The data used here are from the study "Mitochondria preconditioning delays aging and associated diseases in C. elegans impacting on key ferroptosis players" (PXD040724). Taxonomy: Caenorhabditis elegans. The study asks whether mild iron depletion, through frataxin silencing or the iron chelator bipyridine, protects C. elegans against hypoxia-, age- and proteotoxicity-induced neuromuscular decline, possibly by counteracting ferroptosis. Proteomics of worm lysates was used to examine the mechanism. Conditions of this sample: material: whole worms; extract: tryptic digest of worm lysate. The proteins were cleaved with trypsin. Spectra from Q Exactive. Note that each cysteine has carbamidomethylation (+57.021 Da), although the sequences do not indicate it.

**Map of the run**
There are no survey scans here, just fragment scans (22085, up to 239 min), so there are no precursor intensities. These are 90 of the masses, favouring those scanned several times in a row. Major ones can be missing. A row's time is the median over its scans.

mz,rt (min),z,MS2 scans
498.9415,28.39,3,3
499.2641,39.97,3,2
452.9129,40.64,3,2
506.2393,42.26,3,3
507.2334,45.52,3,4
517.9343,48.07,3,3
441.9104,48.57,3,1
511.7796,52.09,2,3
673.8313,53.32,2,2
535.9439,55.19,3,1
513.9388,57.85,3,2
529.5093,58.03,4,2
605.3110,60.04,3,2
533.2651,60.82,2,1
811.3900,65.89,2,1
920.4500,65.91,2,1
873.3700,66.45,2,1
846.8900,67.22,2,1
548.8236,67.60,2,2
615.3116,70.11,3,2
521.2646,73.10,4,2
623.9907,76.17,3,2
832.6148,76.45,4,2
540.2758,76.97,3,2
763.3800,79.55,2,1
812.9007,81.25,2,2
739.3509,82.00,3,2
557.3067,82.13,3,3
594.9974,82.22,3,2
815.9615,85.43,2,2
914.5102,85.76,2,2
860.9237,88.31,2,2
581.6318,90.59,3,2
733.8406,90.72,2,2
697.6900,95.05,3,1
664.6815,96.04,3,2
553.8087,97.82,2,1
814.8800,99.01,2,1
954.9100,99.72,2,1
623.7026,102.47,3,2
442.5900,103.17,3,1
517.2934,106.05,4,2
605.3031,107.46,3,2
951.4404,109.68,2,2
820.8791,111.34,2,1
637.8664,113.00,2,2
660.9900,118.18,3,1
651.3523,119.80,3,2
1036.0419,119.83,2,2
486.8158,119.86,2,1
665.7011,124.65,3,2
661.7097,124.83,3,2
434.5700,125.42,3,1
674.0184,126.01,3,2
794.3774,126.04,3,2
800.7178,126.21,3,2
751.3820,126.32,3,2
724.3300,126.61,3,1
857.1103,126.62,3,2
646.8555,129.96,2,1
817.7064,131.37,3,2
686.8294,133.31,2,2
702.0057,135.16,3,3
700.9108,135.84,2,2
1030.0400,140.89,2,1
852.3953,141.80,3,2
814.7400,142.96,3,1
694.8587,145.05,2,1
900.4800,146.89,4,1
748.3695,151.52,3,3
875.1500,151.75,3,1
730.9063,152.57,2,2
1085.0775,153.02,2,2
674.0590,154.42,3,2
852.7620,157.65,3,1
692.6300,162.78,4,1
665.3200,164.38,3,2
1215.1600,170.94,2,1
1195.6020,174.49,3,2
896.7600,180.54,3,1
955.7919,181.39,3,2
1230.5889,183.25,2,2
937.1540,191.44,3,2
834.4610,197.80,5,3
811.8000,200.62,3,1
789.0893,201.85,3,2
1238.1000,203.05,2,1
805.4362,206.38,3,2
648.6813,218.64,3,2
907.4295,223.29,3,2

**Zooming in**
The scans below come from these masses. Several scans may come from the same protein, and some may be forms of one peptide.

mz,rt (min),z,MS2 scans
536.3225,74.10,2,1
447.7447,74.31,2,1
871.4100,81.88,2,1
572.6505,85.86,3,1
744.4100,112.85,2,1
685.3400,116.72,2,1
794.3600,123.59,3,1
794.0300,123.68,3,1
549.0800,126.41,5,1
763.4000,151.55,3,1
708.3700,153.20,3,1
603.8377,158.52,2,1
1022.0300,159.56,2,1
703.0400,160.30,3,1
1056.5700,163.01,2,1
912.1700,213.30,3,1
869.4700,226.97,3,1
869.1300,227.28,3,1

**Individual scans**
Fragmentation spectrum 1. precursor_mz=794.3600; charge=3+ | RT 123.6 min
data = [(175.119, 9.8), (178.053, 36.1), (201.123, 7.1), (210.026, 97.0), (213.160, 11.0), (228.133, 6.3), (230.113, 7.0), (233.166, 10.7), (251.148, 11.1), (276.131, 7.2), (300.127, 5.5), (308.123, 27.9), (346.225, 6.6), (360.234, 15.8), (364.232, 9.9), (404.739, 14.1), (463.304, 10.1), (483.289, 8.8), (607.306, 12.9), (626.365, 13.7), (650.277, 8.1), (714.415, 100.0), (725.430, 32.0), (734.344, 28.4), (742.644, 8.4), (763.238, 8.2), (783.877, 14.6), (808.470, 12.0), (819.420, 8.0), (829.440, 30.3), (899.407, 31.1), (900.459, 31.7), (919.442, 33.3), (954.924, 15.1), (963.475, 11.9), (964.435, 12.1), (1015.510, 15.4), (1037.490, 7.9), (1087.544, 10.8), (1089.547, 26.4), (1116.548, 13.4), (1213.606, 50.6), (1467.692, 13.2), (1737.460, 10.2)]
Interpretation: SGYFQCAVCAFGIESEVDKGR with an M+1 precursor
Estimated confidence: 85%
Could also be: SGYFQ[Deamidated]CAVCAFGIESEVDKGR, 5%
The extra dalton could be deamidation or an isotope peak.
Marked peaks, taking the likeliest candidate: y1 = 175.12, y3 = 360.23, y8 = 919.44, y10 = 1089.55, y13 = 1467.69, y13++ = 734.34, y14++ = 783.88, y16++ = 899.41, b3 = 308.12, y9-NH3 = 1015.51, y17-NH3++ = 954.92, internal AFG = 276.13

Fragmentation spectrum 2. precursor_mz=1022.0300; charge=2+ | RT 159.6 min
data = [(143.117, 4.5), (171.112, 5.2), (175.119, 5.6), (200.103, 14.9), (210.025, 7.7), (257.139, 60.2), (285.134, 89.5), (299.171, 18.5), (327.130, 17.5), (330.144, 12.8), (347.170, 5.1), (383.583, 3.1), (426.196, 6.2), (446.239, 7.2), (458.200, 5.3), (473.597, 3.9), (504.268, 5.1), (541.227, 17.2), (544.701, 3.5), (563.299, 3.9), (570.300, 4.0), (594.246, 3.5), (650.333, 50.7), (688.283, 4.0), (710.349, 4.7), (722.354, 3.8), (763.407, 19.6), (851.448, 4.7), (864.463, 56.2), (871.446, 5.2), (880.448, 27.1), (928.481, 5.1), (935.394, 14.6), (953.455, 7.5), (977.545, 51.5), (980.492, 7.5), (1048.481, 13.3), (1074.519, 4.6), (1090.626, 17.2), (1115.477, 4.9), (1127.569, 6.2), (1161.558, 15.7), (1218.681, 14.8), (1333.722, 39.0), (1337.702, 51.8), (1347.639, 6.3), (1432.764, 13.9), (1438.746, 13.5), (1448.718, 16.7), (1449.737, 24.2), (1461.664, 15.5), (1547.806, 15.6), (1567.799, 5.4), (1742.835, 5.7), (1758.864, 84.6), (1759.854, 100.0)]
Interpretation: GLNPNDVDQLITISGMVTR
Estimated confidence: 99%
Marked peaks: y1 = 175.12, y5 = 563.30, y6 = 650.33, y7 = 763.41, y8 = 864.46, y9 = 977.55, y10 = 1090.63, y11 = 1218.68, y12 = 1333.72, y13 = 1432.76, y14 = 1547.81, b2 = 171.11, b7 = 710.35, y16-NH3++ = 871.45, y17-NH3++ = 928.48, b6-NH3 = 594.25, a2 = 143.12, internal PND = 327.13, internal PNDV = 426.20, internal PNDVD = 541.23

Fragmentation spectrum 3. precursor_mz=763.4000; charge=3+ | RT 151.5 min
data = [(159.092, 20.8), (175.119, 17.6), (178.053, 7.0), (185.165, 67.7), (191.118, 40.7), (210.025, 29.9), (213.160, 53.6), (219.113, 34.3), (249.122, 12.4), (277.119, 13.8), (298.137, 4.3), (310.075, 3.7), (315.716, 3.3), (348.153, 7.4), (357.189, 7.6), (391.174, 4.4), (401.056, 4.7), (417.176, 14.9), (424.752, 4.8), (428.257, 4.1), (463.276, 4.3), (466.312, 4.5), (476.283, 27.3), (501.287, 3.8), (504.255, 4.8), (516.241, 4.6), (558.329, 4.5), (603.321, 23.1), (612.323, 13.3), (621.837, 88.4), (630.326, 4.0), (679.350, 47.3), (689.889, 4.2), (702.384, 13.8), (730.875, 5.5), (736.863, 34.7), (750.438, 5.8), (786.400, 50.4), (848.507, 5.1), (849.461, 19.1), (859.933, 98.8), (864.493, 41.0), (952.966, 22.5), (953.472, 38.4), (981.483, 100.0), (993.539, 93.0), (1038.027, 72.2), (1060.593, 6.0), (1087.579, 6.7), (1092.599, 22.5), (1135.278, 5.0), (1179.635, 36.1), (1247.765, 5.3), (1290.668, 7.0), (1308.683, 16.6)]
Interpretation: LVIGWFVDDGFNPVVPSNRR with an M+1 precursor
Estimated confidence: 99%
Marked peaks: y1 = 175.12, y11++ = 621.84, y12++ = 679.35, y13++ = 736.86, y14++ = 786.40, y15++ = 859.93, y16++ = 952.97, y17++ = 981.48, y18++ = 1038.03, b2 = 213.16, y5-NH3 = 612.32, a2 = 185.17, internal IGW = 357.19, internal GWF = 391.17, imm. W = 159.09, y16++ isotope = 953.47

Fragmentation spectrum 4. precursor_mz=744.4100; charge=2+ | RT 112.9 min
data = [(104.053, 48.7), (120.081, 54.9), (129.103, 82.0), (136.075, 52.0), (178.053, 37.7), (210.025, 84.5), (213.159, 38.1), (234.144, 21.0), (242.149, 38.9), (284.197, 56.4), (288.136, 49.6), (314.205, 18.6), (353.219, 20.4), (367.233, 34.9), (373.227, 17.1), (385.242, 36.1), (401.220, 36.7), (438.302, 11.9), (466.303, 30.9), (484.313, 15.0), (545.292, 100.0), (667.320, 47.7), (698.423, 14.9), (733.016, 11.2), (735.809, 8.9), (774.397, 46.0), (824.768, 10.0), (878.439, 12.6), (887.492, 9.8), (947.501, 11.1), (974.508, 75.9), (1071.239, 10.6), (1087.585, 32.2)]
Interpretation: VGMLLSITQPVDSK
Estimated confidence: 99%
Marked peaks: y2 = 234.14, y5 = 545.29, y7 = 774.40, y9 = 974.51, b3 = 288.14, b4 = 401.22, a2 = 129.10, a4 = 373.23, internal LLS = 314.21, imm. M = 104.05

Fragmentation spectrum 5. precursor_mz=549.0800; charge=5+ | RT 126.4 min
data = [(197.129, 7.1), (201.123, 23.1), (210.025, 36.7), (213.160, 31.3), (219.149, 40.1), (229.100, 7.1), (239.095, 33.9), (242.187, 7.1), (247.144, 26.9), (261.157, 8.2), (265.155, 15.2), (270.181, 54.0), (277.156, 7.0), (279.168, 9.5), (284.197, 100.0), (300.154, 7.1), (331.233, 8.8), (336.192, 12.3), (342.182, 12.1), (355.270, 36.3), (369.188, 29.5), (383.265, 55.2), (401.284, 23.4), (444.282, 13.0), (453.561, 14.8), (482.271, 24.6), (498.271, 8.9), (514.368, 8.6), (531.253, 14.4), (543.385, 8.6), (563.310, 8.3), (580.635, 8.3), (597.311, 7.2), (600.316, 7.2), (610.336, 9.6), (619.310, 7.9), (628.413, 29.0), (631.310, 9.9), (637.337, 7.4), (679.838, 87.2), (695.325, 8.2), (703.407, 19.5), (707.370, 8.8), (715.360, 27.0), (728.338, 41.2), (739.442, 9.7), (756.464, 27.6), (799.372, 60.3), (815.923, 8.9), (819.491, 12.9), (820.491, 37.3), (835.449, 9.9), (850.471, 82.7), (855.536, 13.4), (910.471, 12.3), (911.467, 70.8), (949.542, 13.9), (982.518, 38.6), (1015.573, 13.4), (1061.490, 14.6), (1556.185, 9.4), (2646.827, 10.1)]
Interpretation: RPDIMDALAQSIAPSIYEHDDVKR with an M+1 precursor
Estimated confidence: 85%
Could also be: RPDIMDALAQ[Deamidated]SIAPSIYEHDDVKR, 5%
The extra dalton could be deamidation or an isotope peak.
Marked peaks, taking the likeliest candidate: y7+++ = 300.15, y8 = 1061.49, y8++ = 531.25, y10++ = 631.31, y11++ = 679.84, y11+++ = 453.56, y12++ = 715.36, b3 = 369.19, b4 = 482.27, b6 = 728.34, b7 = 799.37

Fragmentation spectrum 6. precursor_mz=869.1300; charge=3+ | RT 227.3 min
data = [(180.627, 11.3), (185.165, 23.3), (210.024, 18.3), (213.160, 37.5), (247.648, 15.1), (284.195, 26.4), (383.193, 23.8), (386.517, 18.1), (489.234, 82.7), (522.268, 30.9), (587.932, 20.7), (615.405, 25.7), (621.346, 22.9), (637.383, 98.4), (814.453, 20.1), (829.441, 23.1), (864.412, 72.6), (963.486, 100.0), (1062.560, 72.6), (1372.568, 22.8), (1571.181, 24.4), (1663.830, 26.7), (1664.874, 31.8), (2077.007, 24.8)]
Interpretation: VIAYPADVIPYLDIVVNEVFAER
Estimated confidence: 90%
Marked peaks: y4 = 522.27, y5 = 621.35, y7 = 864.41, y8 = 963.49, y9 = 1062.56, b2 = 213.16, b3 = 284.20, b8 = 829.44, a2 = 185.17, internal PADV = 383.19, internal PYLD = 489.23

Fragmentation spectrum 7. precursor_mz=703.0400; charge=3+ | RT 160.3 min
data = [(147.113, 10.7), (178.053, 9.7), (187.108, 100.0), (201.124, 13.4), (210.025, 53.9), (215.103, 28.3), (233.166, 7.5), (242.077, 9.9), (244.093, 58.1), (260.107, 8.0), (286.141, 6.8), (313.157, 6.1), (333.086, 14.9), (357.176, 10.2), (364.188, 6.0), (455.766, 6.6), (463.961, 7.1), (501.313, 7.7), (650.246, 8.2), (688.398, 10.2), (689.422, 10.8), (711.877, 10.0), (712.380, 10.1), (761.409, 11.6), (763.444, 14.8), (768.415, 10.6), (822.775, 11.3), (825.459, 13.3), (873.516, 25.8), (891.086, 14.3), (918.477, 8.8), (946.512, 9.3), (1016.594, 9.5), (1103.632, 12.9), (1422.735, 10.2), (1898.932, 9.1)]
Interpretation: DVDQLIDGFSTEGDLLLKK with an M+1 precursor
Estimated confidence: 90%
Marked peaks: y1 = 147.11, y9 = 1016.59, y10 = 1103.63, y13 = 1422.74, y13++ = 711.88, y14++ = 768.42, y17++ = 946.51, b2 = 215.10, a2 = 187.11, internal IDG = 286.14, internal DQL = 357.18, y13++ isotope = 712.38

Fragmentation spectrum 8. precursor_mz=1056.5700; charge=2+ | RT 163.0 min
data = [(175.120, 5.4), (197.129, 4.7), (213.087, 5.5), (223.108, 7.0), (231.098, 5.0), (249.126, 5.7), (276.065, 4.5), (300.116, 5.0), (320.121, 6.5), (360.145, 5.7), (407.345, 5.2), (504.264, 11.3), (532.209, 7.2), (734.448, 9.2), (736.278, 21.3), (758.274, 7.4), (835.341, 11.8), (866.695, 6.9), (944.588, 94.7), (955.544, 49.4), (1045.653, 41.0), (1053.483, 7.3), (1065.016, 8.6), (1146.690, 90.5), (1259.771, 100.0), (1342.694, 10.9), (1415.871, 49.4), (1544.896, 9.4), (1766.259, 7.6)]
Interpretation: SYSETEGVLTTPLGLYIIR
Estimated confidence: 90%
Marked peaks: y1 = 175.12, y6 = 734.45, y8 = 944.59, y9 = 1045.65, y10 = 1146.69, y11 = 1259.77, y13 = 1415.87, y14 = 1544.90, b3-H2O = 320.12, b7-H2O = 736.28, b8-H2O = 835.34, a2 = 223.11, internal ET-H2O = 213.09, internal ET = 231.10

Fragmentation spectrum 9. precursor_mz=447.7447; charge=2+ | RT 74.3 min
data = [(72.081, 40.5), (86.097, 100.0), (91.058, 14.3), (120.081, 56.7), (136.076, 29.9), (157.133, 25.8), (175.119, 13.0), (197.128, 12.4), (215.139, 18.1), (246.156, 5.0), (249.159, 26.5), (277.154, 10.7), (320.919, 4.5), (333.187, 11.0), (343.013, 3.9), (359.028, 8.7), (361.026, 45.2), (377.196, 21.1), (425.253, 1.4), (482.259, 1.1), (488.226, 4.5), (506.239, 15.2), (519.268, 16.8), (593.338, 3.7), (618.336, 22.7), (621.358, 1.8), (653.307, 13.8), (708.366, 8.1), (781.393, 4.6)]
Interpretation: LYVWGTR
Estimated confidence: 99%
Marked peaks: y1 = 175.12, y3 = 333.19, y4 = 519.27, y5 = 618.34, y6 = 781.39, b2 = 277.15, a2 = 249.16, internal YVWG = 506.24, imm. V = 72.08, imm. L/I = 86.10, imm. Y = 136.08

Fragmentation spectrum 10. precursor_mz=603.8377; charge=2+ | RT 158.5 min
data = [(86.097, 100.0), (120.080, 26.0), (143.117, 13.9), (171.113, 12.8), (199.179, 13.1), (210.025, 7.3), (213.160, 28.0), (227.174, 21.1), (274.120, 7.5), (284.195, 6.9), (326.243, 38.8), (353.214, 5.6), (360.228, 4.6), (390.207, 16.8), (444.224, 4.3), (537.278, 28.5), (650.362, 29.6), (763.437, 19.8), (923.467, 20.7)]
Interpretation: GLLCLLFGGTR
Estimated confidence: 99%
Marked peaks: y4 = 390.21, y5 = 537.28, y6 = 650.36, y7 = 763.44, y8 = 923.47, b2 = 171.11, b3 = 284.20, b4 = 444.22, a2 = 143.12, internal LL-CO = 199.18, internal LL = 227.17, internal LC = 274.12, imm. L/I = 86.10, imm. F = 120.08

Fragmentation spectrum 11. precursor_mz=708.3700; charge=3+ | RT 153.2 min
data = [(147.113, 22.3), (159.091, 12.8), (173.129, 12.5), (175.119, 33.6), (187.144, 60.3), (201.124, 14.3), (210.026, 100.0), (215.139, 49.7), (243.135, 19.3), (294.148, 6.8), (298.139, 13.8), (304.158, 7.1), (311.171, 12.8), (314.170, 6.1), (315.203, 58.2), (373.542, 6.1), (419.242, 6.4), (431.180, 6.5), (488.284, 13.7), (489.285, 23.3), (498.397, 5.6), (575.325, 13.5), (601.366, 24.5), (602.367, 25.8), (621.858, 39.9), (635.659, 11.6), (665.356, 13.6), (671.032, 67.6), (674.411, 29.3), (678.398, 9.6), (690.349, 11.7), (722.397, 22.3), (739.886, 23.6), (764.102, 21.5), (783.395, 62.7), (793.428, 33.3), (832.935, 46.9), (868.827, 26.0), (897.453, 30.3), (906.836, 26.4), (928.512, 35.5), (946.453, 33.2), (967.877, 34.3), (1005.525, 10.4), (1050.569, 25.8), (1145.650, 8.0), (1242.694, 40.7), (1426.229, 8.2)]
Interpretation: LSQEVSVDDVEKAFTLWR with an M+1 precursor
Estimated confidence: 99%
Marked peaks: y1 = 175.12, y4 = 575.33, y5 = 722.40, y6 = 793.43, y8 = 1050.57, y11++ = 690.35, y12++ = 739.89, y13++ = 783.40, y14++ = 832.94, y15++ = 897.45, b2 = 201.12, b3-H2O = 311.17, a2 = 173.13, imm. W = 159.09

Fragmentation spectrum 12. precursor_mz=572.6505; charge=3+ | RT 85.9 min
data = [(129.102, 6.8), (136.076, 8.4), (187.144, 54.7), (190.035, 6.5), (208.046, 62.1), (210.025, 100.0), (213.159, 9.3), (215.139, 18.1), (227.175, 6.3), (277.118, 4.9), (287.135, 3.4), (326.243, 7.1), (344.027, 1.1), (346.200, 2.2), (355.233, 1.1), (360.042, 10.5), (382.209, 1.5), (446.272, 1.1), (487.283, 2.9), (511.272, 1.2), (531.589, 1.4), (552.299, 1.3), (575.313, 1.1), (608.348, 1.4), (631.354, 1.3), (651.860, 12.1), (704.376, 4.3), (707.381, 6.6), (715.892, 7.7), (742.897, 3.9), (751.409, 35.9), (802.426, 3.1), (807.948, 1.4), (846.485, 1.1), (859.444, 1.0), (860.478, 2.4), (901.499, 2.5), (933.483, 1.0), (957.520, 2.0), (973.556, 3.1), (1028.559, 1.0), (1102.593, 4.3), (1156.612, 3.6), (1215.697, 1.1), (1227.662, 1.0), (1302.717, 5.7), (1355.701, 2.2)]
Interpretation: TLAQSIELRPFNAQK
Estimated confidence: 99%
Marked peaks: y6 = 704.38, y7 = 860.48, y8 = 973.56, y8++ = 487.28, y9 = 1102.59, y10 = 1215.70, y10++ = 608.35, y11 = 1302.72, y11++ = 651.86, y12++ = 715.89, y13++ = 751.41, y14++ = 807.95, b2 = 215.14, y1-H2O = 129.10, y12-NH3++ = 707.38, y13-NH3++ = 742.90, a2 = 187.14, internal AQS = 287.14

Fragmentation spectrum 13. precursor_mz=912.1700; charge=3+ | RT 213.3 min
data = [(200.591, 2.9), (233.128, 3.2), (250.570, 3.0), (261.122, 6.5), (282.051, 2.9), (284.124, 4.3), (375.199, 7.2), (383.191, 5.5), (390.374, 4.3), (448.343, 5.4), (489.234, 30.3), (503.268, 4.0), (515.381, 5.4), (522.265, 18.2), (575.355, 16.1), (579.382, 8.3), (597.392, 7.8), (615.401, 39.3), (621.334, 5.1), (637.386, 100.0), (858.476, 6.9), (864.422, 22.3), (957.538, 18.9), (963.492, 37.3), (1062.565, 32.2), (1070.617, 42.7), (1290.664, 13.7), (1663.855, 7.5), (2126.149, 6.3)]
Interpretation: KVIAYPADVIPYLDIVVNEVFAER with an M+1 precursor
Estimated confidence: 90%
Marked peaks: y3 = 375.20, y4 = 522.27, y5 = 621.33, y7 = 864.42, y8 = 963.49, y9 = 1062.57, y11 = 1290.66, y14 = 1663.86, b5 = 575.36, b8 = 858.48, b9 = 957.54, b10 = 1070.62, internal YP-CO = 233.13, internal YP = 261.12, internal PAD = 284.12, internal PADV = 383.19, internal PYLD = 489.23

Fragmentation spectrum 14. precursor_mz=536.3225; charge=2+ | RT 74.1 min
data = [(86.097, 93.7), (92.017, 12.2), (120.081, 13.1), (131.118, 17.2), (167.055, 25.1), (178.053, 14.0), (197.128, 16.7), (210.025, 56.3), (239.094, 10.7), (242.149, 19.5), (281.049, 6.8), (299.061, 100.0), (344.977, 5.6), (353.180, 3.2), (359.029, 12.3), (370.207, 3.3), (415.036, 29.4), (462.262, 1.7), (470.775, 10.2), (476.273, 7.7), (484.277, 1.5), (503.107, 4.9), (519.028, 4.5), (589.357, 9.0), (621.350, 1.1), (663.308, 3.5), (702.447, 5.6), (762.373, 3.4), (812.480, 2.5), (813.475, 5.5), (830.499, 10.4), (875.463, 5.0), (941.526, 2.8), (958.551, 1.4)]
Interpretation: IQQIIELSK
Estimated confidence: 99%
Marked peaks: y4 = 476.27, y5 = 589.36, y6 = 702.45, y7 = 830.50, y8 = 958.55, b2 = 242.15, b3 = 370.21, y7-H2O = 812.48, y7-NH3 = 813.48, y8-NH3 = 941.53, y8-H2O++ = 470.78, b3-NH3 = 353.18, internal QIIE = 484.28, imm. L/I = 86.10

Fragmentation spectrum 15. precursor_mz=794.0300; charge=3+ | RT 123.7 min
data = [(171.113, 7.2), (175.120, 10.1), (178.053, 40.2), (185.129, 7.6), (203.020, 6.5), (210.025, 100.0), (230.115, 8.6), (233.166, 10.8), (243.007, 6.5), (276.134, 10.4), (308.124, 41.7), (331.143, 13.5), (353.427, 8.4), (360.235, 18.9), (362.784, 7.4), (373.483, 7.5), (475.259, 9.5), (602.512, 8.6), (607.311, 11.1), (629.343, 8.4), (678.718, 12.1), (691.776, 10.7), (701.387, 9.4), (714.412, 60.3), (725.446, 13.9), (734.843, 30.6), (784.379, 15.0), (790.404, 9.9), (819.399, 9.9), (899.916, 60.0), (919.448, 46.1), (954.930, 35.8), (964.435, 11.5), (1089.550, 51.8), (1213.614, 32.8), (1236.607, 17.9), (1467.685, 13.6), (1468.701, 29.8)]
Interpretation: SGYFQCAVCAFGIESEVDKGR
Estimated confidence: 99%
Marked peaks: y1 = 175.12, y3 = 360.24, y4 = 475.26, y7 = 790.40, y8 = 919.45, y10 = 1089.55, y11 = 1236.61, y13 = 1467.69, y15++ = 819.40, b3 = 308.12, y17-NH3++ = 954.93, internal AFG = 276.13, internal CAV = 331.14

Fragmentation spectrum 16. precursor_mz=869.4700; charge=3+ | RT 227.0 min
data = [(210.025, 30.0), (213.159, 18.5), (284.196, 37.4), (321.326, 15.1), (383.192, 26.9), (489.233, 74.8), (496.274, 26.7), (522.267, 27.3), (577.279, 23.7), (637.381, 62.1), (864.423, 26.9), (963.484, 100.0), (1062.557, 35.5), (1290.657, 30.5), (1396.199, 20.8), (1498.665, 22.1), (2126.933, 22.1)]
Interpretation: VIAYPADVIPYLDIVVNEVFAER with an M+1 precursor
Estimated confidence: 90%
Marked peaks: y4 = 522.27, y7 = 864.42, y8 = 963.48, y9 = 1062.56, y11 = 1290.66, b2 = 213.16, b3 = 284.20, internal PADV = 383.19, internal PYLD = 489.23, internal PADVI = 496.27

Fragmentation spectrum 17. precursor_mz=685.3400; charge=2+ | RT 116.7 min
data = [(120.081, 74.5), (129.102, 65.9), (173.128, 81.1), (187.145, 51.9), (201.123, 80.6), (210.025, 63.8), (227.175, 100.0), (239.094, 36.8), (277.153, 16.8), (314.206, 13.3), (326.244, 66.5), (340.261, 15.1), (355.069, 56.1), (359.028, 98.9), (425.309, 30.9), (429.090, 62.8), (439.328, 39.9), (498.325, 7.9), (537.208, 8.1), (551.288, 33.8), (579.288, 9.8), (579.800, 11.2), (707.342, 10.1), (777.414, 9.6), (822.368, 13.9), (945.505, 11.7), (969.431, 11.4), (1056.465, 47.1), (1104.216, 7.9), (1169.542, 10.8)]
Interpretation: SLLSFDQFQER
Estimated confidence: 99%
Marked peaks: y4 = 579.29, y5 = 707.34, y6 = 822.37, y7 = 969.43, y8 = 1056.47, y9 = 1169.54, b2 = 201.12, b3 = 314.21, a2 = 173.13, imm. F = 120.08

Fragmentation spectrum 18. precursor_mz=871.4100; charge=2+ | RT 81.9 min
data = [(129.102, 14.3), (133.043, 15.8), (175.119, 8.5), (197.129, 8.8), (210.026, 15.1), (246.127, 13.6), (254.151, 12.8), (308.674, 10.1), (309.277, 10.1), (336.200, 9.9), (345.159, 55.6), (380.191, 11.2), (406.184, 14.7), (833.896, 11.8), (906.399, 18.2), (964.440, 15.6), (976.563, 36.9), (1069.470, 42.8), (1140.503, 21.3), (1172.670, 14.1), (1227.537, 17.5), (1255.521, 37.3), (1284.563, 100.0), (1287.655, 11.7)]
Interpretation: LACIGSAYNSDLAACR
Estimated confidence: 90%
Marked peaks: y1 = 175.12, y3 = 406.18, y8 = 906.40, y9 = 1069.47, y10 = 1140.50, y11 = 1227.54, y12 = 1284.56, b3 = 345.16, imm. C(cam) = 133.04

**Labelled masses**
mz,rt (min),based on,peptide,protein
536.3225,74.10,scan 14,IQQIIELSK,mcm-4
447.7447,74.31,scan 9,LYVWGTR,mcm-4
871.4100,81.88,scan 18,LACIGSAYNSDLAACR,faah-4
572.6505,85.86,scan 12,TLAQSIELRPFNAQK,mcm-4
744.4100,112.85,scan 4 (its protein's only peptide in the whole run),VGMLLSITQPVDSK,hrg-10 (rests on one peptide)
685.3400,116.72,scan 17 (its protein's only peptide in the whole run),SLLSFDQFQER,rabx-5 (rests on one peptide)
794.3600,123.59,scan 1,SGYFQCAVCAFGIESEVDKGR with an M+1 precursor,mcm-4
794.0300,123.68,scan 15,SGYFQCAVCAFGIESEVDKGR,mcm-4
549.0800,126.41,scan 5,RPDIMDALAQSIAPSIYEHDDVKR with an M+1 precursor,mcm-4
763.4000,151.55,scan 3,LVIGWFVDDGFNPVVPSNRR with an M+1 precursor,faah-4
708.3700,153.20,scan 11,LSQEVSVDDVEKAFTLWR with an M+1 precursor,mcm-4
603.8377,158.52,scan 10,GLLCLLFGGTR,mcm-4
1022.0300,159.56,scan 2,GLNPNDVDQLITISGMVTR,mcm-4
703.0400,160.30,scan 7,DVDQLIDGFSTEGDLLLKK with an M+1 precursor,faah-4
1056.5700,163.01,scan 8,SYSETEGVLTTPLGLYIIR,lsm-8
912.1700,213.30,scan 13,KVIAYPADVIPYLDIVVNEVFAER with an M+1 precursor,mcm-4
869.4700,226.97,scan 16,VIAYPADVIPYLDIVVNEVFAER with an M+1 precursor,mcm-4
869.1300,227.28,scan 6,VIAYPADVIPYLDIVVNEVFAER,mcm-4

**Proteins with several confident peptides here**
- Scans 1, 2, 5, 6, 9, 10, 11, 12, 13, 14, 15 and 16: 10 peptides of DNA replication licensing factor mcm-4 (mcm-4, Q95XQ8). These scans cover residues 105-111, 189-212, 216-230, 236-254, 264-284, 405-448 and 709-726 of its 823 residues.
- Scans 3, 7 and 18: 3 peptides of Monoglyceride lipase faah-4 (faah-4, Q9U217). These scans cover residues 348-367, 464-479 and 551-569 of its 647 residues.